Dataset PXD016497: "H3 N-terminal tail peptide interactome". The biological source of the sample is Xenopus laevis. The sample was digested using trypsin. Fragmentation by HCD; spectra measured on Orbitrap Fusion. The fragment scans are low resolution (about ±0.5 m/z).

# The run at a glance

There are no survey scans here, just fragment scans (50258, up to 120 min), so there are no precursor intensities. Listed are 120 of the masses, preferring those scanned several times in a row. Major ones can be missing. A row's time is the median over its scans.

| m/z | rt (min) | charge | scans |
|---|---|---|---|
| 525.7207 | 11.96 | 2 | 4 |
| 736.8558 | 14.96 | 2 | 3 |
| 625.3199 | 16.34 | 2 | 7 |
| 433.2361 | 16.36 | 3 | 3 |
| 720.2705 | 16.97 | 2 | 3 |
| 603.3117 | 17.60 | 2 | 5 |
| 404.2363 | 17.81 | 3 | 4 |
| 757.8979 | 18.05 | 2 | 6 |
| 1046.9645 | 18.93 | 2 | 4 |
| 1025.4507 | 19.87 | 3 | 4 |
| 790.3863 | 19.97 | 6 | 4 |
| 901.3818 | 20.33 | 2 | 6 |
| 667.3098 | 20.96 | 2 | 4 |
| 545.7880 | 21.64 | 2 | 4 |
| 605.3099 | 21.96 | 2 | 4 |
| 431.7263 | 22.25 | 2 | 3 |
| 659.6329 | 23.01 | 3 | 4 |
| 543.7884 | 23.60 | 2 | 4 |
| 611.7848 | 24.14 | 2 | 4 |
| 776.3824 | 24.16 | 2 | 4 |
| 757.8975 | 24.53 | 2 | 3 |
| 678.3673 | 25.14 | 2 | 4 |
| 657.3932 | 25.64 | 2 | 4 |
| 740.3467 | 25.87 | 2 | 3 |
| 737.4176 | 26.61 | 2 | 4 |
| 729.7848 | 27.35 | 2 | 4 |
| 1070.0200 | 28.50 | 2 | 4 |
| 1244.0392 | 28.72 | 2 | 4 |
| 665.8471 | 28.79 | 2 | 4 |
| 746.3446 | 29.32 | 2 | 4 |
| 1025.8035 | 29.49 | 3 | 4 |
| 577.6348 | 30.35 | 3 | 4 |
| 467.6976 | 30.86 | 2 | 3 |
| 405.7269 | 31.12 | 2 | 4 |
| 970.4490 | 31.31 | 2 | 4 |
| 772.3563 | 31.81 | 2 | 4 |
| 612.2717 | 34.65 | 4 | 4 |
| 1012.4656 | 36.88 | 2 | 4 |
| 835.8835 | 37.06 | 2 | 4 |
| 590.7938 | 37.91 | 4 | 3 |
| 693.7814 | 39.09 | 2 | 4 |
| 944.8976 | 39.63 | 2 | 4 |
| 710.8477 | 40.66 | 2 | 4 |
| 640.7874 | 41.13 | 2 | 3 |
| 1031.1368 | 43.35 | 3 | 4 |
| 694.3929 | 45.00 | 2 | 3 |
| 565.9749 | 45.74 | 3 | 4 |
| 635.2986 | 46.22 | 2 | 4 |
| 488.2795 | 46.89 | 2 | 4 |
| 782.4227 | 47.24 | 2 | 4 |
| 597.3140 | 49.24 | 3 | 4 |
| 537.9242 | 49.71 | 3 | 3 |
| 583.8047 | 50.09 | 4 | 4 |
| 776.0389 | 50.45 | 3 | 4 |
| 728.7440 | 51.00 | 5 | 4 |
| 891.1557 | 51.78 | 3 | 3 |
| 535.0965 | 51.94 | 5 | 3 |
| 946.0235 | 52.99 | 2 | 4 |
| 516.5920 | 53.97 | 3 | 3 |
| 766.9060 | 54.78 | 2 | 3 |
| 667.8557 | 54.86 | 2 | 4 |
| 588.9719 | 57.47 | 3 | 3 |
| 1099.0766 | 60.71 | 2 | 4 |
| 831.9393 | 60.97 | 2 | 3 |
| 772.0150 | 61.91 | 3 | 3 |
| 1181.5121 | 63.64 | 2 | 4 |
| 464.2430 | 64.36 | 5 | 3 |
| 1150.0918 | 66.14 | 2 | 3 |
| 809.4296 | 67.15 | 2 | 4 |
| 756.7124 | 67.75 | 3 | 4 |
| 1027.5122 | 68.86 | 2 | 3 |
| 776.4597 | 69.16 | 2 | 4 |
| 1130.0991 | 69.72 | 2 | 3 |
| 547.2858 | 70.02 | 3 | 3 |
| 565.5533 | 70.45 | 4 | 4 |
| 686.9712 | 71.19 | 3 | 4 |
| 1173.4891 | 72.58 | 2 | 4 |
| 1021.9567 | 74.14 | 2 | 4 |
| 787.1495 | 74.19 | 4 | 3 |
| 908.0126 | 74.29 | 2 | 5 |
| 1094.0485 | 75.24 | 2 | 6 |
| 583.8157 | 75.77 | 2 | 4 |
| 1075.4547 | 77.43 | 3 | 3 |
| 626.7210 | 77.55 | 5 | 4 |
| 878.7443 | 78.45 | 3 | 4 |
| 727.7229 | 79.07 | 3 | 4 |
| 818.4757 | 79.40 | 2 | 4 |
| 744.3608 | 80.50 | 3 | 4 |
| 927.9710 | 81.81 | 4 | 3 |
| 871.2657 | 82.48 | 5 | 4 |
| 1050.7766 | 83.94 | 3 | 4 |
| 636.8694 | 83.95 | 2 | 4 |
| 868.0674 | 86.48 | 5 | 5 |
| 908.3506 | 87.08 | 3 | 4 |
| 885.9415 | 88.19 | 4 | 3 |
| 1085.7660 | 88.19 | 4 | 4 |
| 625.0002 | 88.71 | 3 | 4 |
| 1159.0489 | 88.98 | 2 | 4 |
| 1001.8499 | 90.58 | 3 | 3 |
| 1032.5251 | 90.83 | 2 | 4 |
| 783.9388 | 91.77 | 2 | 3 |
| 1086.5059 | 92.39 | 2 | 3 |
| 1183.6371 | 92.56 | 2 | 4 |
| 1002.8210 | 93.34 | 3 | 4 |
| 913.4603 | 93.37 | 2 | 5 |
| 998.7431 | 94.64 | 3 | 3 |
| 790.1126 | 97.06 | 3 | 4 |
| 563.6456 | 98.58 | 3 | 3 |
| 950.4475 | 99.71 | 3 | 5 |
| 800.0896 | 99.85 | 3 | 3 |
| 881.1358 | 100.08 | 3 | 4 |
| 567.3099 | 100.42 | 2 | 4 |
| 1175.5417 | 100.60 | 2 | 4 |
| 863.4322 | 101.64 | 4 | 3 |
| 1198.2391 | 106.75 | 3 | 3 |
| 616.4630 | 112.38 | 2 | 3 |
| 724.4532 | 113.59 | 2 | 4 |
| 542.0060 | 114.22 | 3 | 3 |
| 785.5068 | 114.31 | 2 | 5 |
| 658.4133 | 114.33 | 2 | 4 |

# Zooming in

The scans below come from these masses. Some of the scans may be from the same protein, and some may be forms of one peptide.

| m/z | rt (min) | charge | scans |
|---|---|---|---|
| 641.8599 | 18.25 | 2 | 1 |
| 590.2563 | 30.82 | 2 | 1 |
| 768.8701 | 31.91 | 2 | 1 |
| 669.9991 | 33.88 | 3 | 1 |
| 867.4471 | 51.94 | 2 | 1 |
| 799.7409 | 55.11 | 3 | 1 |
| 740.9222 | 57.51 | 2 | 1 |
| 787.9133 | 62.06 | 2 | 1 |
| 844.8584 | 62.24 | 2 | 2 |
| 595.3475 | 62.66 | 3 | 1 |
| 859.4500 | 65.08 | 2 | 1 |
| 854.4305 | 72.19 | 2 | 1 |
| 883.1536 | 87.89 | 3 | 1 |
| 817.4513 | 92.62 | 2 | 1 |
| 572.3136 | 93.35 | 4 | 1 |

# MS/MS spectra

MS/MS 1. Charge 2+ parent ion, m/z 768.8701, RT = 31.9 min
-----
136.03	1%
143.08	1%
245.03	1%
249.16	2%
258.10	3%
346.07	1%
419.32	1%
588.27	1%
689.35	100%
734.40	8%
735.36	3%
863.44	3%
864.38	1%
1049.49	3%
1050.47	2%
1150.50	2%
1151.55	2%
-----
Best hit: none found

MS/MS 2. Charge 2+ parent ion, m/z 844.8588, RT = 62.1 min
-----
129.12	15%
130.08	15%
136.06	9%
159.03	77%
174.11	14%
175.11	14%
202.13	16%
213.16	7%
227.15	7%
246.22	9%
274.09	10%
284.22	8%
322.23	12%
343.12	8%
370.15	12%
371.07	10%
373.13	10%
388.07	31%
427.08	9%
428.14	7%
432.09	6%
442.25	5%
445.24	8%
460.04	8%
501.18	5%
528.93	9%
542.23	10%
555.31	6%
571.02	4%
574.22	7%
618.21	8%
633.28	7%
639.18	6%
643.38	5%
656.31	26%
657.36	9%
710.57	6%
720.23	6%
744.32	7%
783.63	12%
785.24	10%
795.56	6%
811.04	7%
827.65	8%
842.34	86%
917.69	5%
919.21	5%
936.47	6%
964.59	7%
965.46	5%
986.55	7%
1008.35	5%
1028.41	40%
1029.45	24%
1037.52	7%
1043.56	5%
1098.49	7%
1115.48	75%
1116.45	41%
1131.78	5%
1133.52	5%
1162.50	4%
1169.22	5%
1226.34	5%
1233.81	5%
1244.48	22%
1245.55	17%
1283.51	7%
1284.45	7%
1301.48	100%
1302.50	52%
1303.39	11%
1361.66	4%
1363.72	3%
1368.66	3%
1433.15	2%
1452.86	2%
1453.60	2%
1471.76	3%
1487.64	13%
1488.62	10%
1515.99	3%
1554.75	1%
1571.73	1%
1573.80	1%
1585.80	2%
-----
Best hit: NSWGESWGENGYFR, almost certain
Protein: Dipeptidyl peptidase 1 (ctsc.S, A0A974DKC5)
Fragment annotation:
m/z 1301.48: y11
m/z 842.34: y7
m/z 159.03: imm W
m/z 1115.48: y9
m/z 1302.50: y11 13C
m/z 1116.45: y9 13C
m/z 1028.41: y8
m/z 388.07: b3
m/z 656.31: y5
m/z 1029.45: y8 13C
m/z 1244.48: y10
m/z 1245.55: y10 13C
m/z 202.13: b2
m/z 174.11: a2
m/z 175.11: y1
m/z 1487.64: y12
m/z 322.23: y2
m/z 370.15: b3-H2O
m/z 542.23: y4
m/z 785.24: y6
m/z 1488.62: y12 13C
m/z 657.36: y5 13C
m/z 136.06: imm Y
m/z 427.08: b4-H2O
m/z 445.24: b4
m/z 744.32: y12²⁺
m/z 1284.45: y11-NH3
m/z 1098.49: y9-NH3
m/z 633.28: a6
m/z 574.22: b5
m/z 1283.51: y11-H2O
m/z 639.18: y5-NH3

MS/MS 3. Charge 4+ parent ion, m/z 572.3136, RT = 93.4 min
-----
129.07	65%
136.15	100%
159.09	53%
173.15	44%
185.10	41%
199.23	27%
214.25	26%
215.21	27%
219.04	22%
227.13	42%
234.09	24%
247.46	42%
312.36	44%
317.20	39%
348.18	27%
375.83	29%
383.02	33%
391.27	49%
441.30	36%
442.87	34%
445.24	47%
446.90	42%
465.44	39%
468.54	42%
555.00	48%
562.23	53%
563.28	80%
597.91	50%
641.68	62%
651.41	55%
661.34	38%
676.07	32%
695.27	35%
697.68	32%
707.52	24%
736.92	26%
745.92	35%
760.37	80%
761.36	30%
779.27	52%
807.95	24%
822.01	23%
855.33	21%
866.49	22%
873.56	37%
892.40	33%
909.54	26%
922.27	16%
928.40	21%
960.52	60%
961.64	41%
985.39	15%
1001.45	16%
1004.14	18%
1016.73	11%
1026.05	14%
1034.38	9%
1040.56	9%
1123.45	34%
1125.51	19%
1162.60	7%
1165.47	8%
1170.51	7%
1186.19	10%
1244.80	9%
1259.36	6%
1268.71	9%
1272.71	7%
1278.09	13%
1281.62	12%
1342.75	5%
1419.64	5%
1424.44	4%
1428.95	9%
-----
Best hit: DIHTLAQLISAYSLVDAEKAK, almost certain
Protein: Signal recognition particle subunit SRP72 (srp72.S, Q6GNA6)
Fragment annotation:
m/z 136.15: imm Y
m/z 760.37: y7
m/z 129.07: y1-H2O
m/z 960.52: y9
m/z 651.41: b6
m/z 562.23: y10²⁺
m/z 779.27: b7
m/z 597.91: y11²⁺
m/z 446.90: b8²⁺
m/z 961.64: y9 13C
m/z 661.34: y6
m/z 873.56: y8
m/z 1123.45: y10
m/z 892.40: b8
m/z 697.68: y13²⁺
m/z 348.18: b3-H2O
m/z 234.09: b4²⁺
m/z 707.52: b13²⁺
m/z 1026.05: b19-H2O²⁺
m/z 1281.62: y12

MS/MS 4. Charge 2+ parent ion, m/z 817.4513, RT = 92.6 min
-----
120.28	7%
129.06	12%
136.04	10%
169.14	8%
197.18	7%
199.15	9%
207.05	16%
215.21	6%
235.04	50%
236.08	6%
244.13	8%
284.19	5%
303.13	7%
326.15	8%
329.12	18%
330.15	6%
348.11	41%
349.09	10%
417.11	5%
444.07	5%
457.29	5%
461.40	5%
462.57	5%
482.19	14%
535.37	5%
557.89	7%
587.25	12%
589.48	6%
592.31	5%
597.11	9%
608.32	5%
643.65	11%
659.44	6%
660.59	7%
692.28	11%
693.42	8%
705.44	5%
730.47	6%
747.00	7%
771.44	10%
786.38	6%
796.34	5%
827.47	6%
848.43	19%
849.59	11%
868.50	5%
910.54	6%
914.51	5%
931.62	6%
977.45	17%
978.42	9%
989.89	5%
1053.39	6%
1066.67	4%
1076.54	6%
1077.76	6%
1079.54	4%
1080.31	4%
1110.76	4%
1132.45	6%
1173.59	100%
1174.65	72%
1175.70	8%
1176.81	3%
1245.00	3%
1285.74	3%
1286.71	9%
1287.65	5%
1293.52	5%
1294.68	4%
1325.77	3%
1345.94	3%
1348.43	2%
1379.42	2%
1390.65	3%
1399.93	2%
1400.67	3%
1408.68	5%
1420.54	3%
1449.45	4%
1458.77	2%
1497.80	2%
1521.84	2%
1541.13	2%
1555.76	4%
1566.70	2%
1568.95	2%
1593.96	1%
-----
Best hit: SFLLPVEGVYSIPGR, almost certain
Protein: Elongation factor Tu (LOC108704215, A0A8J1LYE7)
Fragment annotation:
m/z 1173.59: y11
m/z 1174.65: y11 13C
m/z 235.04: b2
m/z 348.11: b3
m/z 848.43: y8
m/z 329.12: y3
m/z 977.45: y9
m/z 207.05: a2
m/z 587.25: y11²⁺
m/z 692.28: y6
m/z 643.65: y12²⁺
m/z 849.59: y8 13C
m/z 136.04: imm Y
m/z 978.42: y9 13C
m/z 1286.71: y12
m/z 1076.54: y10
m/z 786.38: b7
m/z 914.51: a9

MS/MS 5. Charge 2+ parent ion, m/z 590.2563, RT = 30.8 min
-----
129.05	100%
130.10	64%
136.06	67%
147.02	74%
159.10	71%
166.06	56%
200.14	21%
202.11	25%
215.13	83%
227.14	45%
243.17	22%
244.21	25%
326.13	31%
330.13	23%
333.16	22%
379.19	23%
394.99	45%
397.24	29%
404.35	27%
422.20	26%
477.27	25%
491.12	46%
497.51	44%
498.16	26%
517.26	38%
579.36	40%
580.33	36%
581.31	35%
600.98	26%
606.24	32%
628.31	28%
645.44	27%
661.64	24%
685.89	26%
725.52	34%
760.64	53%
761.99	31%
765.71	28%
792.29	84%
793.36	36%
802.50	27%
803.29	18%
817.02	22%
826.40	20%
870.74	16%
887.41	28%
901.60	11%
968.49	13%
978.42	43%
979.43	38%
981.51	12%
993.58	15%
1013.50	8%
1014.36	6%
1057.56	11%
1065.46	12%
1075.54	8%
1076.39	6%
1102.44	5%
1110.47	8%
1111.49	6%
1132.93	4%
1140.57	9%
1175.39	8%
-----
Best hit: NSWGESWGEK, highly likely
Protein: a variant or close relative of Dipeptidyl peptidase 1 (ctsc.S, A0A974DKC5)
Fragment annotation:
m/z 129.05: y1-H2O
m/z 792.29: y7
m/z 147.02: y1
m/z 159.10: imm W
m/z 978.42: y8
m/z 793.36: y7 13C
m/z 606.24: y5
m/z 887.41: b8-NH3
m/z 202.11: b2
m/z 333.16: y3
m/z 1065.46: y9

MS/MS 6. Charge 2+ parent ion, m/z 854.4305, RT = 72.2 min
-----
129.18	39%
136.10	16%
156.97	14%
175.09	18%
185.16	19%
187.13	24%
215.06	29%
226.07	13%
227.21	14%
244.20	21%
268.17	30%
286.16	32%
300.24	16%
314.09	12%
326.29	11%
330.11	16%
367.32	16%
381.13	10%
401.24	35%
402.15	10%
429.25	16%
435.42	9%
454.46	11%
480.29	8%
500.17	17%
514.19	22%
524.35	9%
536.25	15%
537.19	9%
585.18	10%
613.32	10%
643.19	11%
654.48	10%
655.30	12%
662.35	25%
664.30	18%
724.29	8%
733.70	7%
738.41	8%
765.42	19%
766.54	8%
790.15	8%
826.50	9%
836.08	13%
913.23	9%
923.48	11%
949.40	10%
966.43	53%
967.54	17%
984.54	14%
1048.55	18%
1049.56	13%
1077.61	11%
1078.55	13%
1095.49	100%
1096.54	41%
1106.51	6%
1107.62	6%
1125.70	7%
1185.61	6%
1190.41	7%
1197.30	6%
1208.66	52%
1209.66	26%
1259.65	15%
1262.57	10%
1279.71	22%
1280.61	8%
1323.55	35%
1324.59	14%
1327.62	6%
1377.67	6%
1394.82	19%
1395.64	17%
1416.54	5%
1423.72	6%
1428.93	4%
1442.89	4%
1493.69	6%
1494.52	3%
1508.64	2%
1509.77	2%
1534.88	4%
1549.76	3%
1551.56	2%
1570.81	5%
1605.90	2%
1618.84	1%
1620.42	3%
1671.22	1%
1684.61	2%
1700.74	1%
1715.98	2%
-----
Best hit: VDVDALENSTGATFIR, almost certain
Protein: Signal recognition particle subunit SRP72 (srp72.S, Q6GNA6)
Fragment annotation:
m/z 1095.49: y10
m/z 966.43: y9
m/z 1208.66: y11
m/z 1096.54: y10 13C
m/z 401.24: a4
m/z 286.16: a3
m/z 215.06: b2
m/z 1209.66: y11 13C
m/z 187.13: a2
m/z 1279.71: y12
m/z 765.42: y7
m/z 664.30: y6
m/z 175.09: y1
m/z 967.54: y9 13C
m/z 500.17: b5
m/z 429.25: b4
m/z 536.25: y4
m/z 1078.55: y10-NH3
m/z 314.09: b3
m/z 949.40: y9-NH3
m/z 613.32: b6
m/z 1262.57: y12-NH3
m/z 1280.61: y12 13C
m/z 766.54: y7 13C
m/z 738.41: y14-H2O²⁺
m/z 724.29: b7-H2O
m/z 1377.67: y13-NH3
m/z 1493.69: y14
m/z 1494.52: y14 13C

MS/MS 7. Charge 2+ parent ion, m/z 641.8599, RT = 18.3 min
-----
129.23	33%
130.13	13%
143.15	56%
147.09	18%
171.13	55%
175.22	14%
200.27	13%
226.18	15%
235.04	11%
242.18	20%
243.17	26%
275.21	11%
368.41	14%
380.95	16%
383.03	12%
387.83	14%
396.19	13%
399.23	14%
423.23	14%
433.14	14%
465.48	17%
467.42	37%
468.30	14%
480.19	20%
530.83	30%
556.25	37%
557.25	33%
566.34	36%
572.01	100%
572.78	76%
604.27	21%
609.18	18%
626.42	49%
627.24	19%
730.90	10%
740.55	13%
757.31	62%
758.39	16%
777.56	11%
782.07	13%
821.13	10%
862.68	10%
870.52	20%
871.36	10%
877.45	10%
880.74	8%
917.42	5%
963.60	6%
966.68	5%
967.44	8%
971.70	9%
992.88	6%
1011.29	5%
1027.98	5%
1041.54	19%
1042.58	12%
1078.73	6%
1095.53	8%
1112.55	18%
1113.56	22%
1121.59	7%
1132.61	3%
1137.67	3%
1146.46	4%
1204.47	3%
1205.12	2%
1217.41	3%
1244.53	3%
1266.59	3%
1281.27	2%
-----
Best hit: AVAGNISNPALQK, almost certain
Protein: Vinculin (vcl.S, A0A8J0U1K5)
Fragment annotation:
m/z 757.31: y7
m/z 143.15: a2
m/z 171.13: b2
m/z 556.25: y5
m/z 129.23: y1-H2O or y2-H2O²⁺
m/z 242.18: b3
m/z 870.52: y8
m/z 1041.54: y10
m/z 147.09: y1
m/z 1112.55: y11
m/z 758.39: y7 13C
m/z 396.19: b5-NH3
m/z 1042.58: y10 13C
m/z 275.21: y2
m/z 871.36: y8 13C
m/z 877.45: b10-H2O
m/z 1095.53: y11-NH3

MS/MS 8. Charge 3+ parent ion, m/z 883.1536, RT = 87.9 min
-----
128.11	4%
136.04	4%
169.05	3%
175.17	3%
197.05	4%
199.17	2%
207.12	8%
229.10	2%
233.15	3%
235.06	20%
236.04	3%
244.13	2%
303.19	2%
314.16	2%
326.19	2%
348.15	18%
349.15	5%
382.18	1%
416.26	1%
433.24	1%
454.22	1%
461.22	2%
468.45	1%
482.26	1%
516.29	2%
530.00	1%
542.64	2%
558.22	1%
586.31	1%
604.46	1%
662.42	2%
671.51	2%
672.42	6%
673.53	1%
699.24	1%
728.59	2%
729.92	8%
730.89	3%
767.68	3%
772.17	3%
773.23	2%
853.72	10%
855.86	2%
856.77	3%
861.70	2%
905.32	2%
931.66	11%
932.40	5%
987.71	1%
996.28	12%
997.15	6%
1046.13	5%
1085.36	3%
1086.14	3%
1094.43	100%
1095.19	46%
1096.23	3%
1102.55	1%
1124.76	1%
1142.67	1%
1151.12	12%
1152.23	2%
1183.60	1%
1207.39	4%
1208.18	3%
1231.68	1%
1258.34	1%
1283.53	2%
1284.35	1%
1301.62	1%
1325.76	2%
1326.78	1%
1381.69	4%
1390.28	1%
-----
Relative to scan 4, this peptide measures about 1013.55 Da heavier. Shared peaks include scan 4's b2 and b3. Shifted by that mass, divided by the ion's charge: that scan's y11²⁺ to 1094.43 (y21²⁺ here).
Best hit: SFLLPVEGVYSIPGRGTVVTGTLER, almost certain
Protein: Elongation factor Tu (LOC108704215, A0A8J1LYE7)
Fragment annotation:
m/z 1094.43: y21²⁺
m/z 235.06: b2
m/z 348.15: b3
m/z 996.28: y19²⁺
m/z 1151.12: y22²⁺
m/z 931.66: y18²⁺
m/z 853.72: y16²⁺
m/z 729.92: y21³⁺
m/z 207.12: a2
m/z 136.04: imm Y
m/z 1207.39: y23²⁺
m/z 772.17: y15²⁺
m/z 767.68: y22³⁺
m/z 175.17: y1
m/z 1325.76: y13-NH3
m/z 1326.78: y13-NH3 13C

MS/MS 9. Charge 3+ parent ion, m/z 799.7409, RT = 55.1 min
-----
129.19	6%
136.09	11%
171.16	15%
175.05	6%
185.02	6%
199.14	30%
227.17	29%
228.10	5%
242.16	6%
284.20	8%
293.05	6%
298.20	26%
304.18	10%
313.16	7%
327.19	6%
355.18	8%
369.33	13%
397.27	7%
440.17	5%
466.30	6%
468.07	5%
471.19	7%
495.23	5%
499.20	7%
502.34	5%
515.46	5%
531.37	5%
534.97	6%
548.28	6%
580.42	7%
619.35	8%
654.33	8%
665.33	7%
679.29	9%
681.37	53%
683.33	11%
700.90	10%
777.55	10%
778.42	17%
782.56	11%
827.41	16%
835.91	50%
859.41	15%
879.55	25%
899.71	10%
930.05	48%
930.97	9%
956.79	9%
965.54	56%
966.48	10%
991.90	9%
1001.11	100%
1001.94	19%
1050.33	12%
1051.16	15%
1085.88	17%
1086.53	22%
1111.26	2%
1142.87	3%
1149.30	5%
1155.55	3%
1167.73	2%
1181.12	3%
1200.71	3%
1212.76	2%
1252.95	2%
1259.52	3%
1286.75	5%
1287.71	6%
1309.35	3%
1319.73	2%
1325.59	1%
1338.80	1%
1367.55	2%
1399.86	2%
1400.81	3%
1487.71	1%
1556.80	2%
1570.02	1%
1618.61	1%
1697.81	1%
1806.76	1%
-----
Best hit: LLAVAATSPPDAPNRDEVFEER, almost certain
Protein: Vinculin (vcl.S, A0A8J0U1K5)
Fragment annotation:
m/z 1001.11: y18²⁺
m/z 965.54: y17²⁺
m/z 681.37: y11²⁺
m/z 835.91: y14²⁺
m/z 930.05: y16²⁺
m/z 199.14: a2
m/z 227.17: b2
m/z 298.20: b3
m/z 879.55: y15²⁺
m/z 778.42: y13-H2O²⁺
m/z 1085.88: y20²⁺
m/z 369.33: a4
m/z 1050.33: y19²⁺
m/z 700.90: y19³⁺
m/z 304.18: y2
m/z 991.90: y18-H2O²⁺
m/z 679.29: y5
m/z 956.79: y17-H2O²⁺ or y17-NH3²⁺
m/z 397.27: b4
m/z 580.42: y4
m/z 175.05: y1
m/z 1142.87: y21²⁺

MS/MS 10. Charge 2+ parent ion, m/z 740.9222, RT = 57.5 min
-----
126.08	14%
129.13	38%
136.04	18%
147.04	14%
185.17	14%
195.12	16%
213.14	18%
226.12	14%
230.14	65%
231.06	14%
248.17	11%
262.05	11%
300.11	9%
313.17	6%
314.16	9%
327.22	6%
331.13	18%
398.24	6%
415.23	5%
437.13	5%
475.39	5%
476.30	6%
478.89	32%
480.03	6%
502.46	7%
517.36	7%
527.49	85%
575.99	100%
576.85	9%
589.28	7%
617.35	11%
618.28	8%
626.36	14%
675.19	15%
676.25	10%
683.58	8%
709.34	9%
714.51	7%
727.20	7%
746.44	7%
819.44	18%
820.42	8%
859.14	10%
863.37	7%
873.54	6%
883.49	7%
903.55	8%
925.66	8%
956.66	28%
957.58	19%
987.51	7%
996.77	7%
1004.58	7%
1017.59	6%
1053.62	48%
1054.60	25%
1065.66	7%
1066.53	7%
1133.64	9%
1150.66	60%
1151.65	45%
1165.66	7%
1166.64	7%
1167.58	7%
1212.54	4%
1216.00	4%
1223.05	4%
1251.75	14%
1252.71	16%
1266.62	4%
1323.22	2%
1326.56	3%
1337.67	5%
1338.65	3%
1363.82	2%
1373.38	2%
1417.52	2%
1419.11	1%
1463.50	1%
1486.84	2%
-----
Best hit: TQTPPPLASLNITK, almost certain
Protein: Protein LSM12 (lsm12, Q6GP89)
Fragment annotation:
m/z 575.99: y11²⁺
m/z 527.49: y10²⁺
m/z 230.14: b2
m/z 1150.66: y11
m/z 1053.62: y10
m/z 1151.65: y11 13C
m/z 129.13: y1-H2O
m/z 478.89: y9²⁺
m/z 956.66: y9
m/z 1054.60: y10 13C
m/z 957.58: y9 13C
m/z 331.13: b3
m/z 213.14: b2-NH3
m/z 147.04: y1
m/z 626.36: y12²⁺
m/z 1251.75: y12
m/z 617.35: y12-H2O²⁺
m/z 248.17: y2
m/z 314.16: b3-NH3
m/z 1133.64: y11-NH3
m/z 746.44: y7
m/z 313.17: b3-H2O
m/z 475.39: y4

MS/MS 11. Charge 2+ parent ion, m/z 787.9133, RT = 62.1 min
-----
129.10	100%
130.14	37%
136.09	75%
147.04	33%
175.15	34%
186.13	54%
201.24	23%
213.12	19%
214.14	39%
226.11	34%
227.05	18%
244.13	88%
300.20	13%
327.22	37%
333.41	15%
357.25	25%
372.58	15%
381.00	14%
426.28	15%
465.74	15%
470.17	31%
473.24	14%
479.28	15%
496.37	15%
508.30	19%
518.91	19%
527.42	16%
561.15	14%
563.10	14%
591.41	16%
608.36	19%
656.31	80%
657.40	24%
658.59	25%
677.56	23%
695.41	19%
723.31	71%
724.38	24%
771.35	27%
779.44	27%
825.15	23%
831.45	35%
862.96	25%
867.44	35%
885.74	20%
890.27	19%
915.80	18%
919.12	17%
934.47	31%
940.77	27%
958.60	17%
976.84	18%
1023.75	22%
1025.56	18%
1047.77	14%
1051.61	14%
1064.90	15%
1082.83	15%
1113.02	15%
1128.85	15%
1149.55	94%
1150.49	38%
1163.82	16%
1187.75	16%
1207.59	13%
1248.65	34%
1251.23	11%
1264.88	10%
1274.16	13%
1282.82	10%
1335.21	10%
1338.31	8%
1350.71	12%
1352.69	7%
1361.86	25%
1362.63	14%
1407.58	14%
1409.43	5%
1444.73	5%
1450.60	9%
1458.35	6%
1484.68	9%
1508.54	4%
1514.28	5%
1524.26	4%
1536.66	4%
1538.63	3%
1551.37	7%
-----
Best hit: NVLVTNYDPAELAR, almost certain
Protein: 2'-deoxynucleoside 5'-phosphate N-hydrolase 1 (LOC108716560, A0A8J0VFD4)
Fragment annotation:
m/z 1149.55: y10
m/z 656.31: y6
m/z 136.09: imm Y
m/z 186.13: a2
m/z 214.14: b2
m/z 1150.49: y10 13C
m/z 327.22: b3
m/z 175.15: y1
m/z 1248.65: y11
m/z 934.47: y8
m/z 771.35: y7
m/z 1361.86: y12
m/z 657.40: y6 13C
m/z 527.42: b5
m/z 426.28: b4

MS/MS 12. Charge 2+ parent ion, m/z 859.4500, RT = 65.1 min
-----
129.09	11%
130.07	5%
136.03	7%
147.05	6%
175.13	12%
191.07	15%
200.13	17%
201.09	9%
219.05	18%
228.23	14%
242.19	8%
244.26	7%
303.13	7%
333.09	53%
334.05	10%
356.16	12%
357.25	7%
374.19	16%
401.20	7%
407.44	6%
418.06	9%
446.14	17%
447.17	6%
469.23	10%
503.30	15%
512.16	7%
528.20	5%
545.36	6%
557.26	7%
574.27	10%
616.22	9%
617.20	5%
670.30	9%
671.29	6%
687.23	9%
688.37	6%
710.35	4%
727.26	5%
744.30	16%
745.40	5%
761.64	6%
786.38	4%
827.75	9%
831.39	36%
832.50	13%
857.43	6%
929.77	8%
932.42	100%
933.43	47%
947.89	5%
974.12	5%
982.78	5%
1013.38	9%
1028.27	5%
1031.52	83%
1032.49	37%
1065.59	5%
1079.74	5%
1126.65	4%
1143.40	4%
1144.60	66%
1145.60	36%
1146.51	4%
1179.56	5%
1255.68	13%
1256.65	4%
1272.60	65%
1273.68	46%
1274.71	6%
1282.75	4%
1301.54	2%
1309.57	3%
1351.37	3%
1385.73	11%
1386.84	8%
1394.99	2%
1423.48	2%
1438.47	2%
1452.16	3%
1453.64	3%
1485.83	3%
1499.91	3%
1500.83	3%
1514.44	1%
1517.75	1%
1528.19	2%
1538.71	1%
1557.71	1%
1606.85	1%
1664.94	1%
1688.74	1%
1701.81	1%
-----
Best hit: SMNIQLVTSQIEAQR, almost certain
Protein: THO complex subunit 4-B (alyref-b, Q6GLW1)
Fragment annotation:
m/z 932.42: y8
m/z 1031.52: y9
m/z 1144.60: y10
m/z 1272.60: y11
m/z 333.09: b3
m/z 933.43: y8 13C
m/z 1273.68: y11 13C
m/z 1032.49: y9 13C
m/z 831.39: y7
m/z 1145.60: y10 13C
m/z 219.05: b2
m/z 446.14: b4
m/z 374.19: y3
m/z 744.30: y6
m/z 503.30: y4
m/z 191.07: a2
m/z 832.50: y7 13C
m/z 1255.68: y11-NH3
m/z 356.16: y3-H2O
m/z 175.13: y1
m/z 1385.73: y12
m/z 574.27: b5
m/z 418.06: a4
m/z 687.23: b6
m/z 616.22: y5
m/z 670.30: b6-NH3
m/z 1386.84: y12 13C
m/z 557.26: b5-NH3
m/z 303.13: y2
m/z 447.17: b4 13C
m/z 745.40: y6 13C
m/z 727.26: y6-NH3
m/z 1256.65: y11-NH3 13C
m/z 786.38: b7
m/z 1126.65: y10-H2O
m/z 1499.91: y13
m/z 1500.83: y13 13C

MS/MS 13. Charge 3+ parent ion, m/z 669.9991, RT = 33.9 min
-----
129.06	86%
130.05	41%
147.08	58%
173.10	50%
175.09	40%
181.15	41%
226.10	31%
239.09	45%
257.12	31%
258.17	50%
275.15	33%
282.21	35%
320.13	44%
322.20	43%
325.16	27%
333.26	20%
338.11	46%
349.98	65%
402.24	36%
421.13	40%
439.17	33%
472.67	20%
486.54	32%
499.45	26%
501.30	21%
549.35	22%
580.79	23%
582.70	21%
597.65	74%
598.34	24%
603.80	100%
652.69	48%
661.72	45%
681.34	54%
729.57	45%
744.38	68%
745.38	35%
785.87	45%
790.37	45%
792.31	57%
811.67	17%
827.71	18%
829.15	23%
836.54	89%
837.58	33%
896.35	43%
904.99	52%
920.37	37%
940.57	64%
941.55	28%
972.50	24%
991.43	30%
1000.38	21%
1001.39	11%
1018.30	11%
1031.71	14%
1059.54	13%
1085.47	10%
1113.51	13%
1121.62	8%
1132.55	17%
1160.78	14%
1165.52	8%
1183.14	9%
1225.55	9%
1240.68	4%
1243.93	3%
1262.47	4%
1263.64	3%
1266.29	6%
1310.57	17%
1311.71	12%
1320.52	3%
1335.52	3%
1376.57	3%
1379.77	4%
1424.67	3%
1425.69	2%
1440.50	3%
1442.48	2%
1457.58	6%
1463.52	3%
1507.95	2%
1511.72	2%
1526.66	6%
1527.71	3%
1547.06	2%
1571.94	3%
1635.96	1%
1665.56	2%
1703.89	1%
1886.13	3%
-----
Best hit: QQELC[Trioxidation]KVNAQLEQVMAK, about even; or QQEEQENAKPQTPPASPK isolated at M+1, less likely
The fragments do not clearly separate these candidates.
Protein: Early endosome antigen 1 isoform X1 (eea1.S, A0A1L8GUQ2), if the peptide is right
Fragment annotation (top candidate):
m/z 129.06: y1-H2O or b2²⁺
m/z 940.57: y16²⁺
m/z 147.08: y1
m/z 652.69: b11²⁺
m/z 239.09: b2-H2O
m/z 896.35: b15²⁺
m/z 175.09: y3²⁺
m/z 439.17: b7²⁺
m/z 257.12: b2
m/z 991.43: b8
m/z 499.45: b4
m/z 811.67: y14²⁺
m/z 1113.51: y10-H2O

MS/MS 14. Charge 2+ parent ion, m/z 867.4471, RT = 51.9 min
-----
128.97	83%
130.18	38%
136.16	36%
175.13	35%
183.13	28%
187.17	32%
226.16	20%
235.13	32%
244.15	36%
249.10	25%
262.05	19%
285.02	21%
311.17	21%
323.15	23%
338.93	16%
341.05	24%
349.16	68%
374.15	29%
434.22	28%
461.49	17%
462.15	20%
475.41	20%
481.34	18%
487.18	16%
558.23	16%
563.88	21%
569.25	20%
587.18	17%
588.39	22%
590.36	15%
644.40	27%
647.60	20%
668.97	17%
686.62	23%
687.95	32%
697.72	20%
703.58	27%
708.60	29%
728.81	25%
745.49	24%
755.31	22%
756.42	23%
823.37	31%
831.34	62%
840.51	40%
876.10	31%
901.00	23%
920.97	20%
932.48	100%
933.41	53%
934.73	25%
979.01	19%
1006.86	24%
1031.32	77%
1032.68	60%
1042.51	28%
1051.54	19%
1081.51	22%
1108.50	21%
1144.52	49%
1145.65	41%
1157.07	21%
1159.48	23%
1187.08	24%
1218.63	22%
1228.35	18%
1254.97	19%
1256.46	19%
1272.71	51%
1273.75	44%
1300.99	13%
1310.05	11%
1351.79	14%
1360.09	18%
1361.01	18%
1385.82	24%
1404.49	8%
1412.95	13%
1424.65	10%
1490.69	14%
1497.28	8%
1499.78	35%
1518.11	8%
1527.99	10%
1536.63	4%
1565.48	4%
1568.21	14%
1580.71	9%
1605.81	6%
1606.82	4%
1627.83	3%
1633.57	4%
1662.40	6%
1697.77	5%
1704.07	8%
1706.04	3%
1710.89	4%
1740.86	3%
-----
Compared with scan 12, this peptide measures about 15.99 Da heavier. Shared peaks include scan 12's y3, y7, y8, y9, y10, y11, y12 and y13. Moved by the same mass: that scan's b2 to 235.13, b3 to 349.16, b4 to 462.15, b5 to 590.36.
Best hit: SM[Oxidation]NIQLVTSQIEAQR, almost certain
Protein: THO complex subunit 4-B (alyref-b, Q6GLW1)
Fragment annotation:
m/z 932.48: y8
m/z 1031.32: y9
m/z 349.16: b3
m/z 831.34: y7
m/z 933.41: y8 13C
m/z 1272.71: y11
m/z 1144.52: y10
m/z 1273.75: y11 13C
m/z 1145.65: y10 13C
m/z 175.13: y1
m/z 1499.78: y13
m/z 235.13: b2
m/z 374.15: y3
m/z 434.22: a4
m/z 1385.82: y12
m/z 285.02: y2-H2O
m/z 462.15: b4
m/z 590.36: b5

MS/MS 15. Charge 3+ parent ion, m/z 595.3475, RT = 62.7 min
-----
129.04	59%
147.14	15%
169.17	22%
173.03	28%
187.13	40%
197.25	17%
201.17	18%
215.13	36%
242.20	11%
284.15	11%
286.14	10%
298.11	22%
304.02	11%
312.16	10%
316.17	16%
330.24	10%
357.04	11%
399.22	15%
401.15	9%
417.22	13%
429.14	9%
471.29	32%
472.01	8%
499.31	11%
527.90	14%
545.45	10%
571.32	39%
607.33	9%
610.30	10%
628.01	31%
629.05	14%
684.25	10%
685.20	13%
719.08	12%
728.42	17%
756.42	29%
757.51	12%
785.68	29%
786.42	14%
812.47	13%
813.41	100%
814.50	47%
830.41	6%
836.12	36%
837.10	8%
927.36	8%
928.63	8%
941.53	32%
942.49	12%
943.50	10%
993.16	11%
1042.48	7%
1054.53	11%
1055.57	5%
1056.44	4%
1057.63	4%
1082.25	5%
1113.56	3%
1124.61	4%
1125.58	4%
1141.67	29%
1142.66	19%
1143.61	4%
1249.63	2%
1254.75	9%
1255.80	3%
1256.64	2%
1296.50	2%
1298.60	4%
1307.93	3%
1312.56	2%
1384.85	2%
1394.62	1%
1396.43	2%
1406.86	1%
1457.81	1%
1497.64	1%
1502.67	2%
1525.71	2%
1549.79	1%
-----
Best hit: ITDSLISLKGPNSIIGR, almost certain
Protein: Superoxide dismutase [Cu-Zn] B (sod1-b, P15107)
Fragment annotation:
m/z 813.41: y8
m/z 814.50: y8 13C
m/z 187.13: a2
m/z 571.32: y11²⁺
m/z 836.12: y16²⁺
m/z 215.13: b2
m/z 471.29: y9²⁺
m/z 941.53: y9
m/z 628.01: y12²⁺
m/z 1141.67: y11
m/z 785.68: y15²⁺
m/z 756.42: y7
m/z 173.03: y3²⁺
m/z 1142.66: y11 13C
m/z 728.42: y14²⁺
m/z 399.22: b4-H2O
m/z 527.90: y10²⁺
m/z 417.22: b4
m/z 757.51: y7 13C
m/z 942.49: y9 13C
m/z 719.08: y14-H2O²⁺
m/z 1054.53: y10
m/z 684.25: y13²⁺
m/z 545.45: y5
m/z 312.16: b3-H2O
m/z 330.24: b3 or y6²⁺
m/z 1254.75: y12
m/z 1055.57: y10 13C
m/z 1124.61: y11-NH3
m/z 1255.80: y12 13C

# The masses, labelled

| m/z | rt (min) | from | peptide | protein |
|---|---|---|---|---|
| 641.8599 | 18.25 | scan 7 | AVAGNISNPALQK | vcl.S |
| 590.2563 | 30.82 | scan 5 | NSWGESWGEK | a variant or close relative of ctsc.S |
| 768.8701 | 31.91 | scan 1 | unknown | - |
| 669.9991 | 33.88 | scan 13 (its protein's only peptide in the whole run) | QQELC[Trioxidation]KVNAQLEQVMAK (uncertain) | eea1.S, if the peptide is right (rests on one peptide) |
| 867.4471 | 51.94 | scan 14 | SM[Oxidation]NIQLVTSQIEAQR | alyref-b |
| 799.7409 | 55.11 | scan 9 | LLAVAATSPPDAPNRDEVFEER | vcl.S |
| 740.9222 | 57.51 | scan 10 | TQTPPPLASLNITK | lsm12 |
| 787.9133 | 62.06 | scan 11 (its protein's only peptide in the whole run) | NVLVTNYDPAELAR | 2'-deoxynucleoside 5'-phosphate N-hydrolase 1 (A0A8J0VFD4) (rests on one peptide) |
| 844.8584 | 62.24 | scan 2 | NSWGESWGENGYFR | ctsc.S |
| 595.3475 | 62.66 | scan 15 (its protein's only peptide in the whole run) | ITDSLISLKGPNSIIGR | sod1-b (rests on one peptide) |
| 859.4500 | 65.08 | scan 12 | SMNIQLVTSQIEAQR | alyref-b |
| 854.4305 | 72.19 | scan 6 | VDVDALENSTGATFIR | srp72.S |
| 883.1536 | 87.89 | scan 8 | SFLLPVEGVYSIPGRGTVVTGTLER | Elongation factor Tu (A0A8J1LYE7) |
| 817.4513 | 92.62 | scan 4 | SFLLPVEGVYSIPGR | Elongation factor Tu (A0A8J1LYE7) |
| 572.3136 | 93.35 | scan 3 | DIHTLAQLISAYSLVDAEKAK | srp72.S |

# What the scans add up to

- Scans 2 and 5: 2 peptides of Dipeptidyl peptidase 1 (ctsc.S, A0A974DKC5) or of its close relatives.
- Scans 3 and 6: 2 peptides of Signal recognition particle subunit SRP72 (srp72.S, Q6GNA6). These scans cover residues 481-501 and 517-532 of its 673 residues.
- Scans 4 and 8: 2 peptides of Elongation factor Tu (LOC108704215, A0A8J1LYE7). These scans cover residues 257-281 of its 452 residues.
- Scans 7 and 9: 2 peptides of Vinculin (vcl.S, A0A8J0U1K5). These scans cover residues 608-629 and 803-815 of its 1145 residues.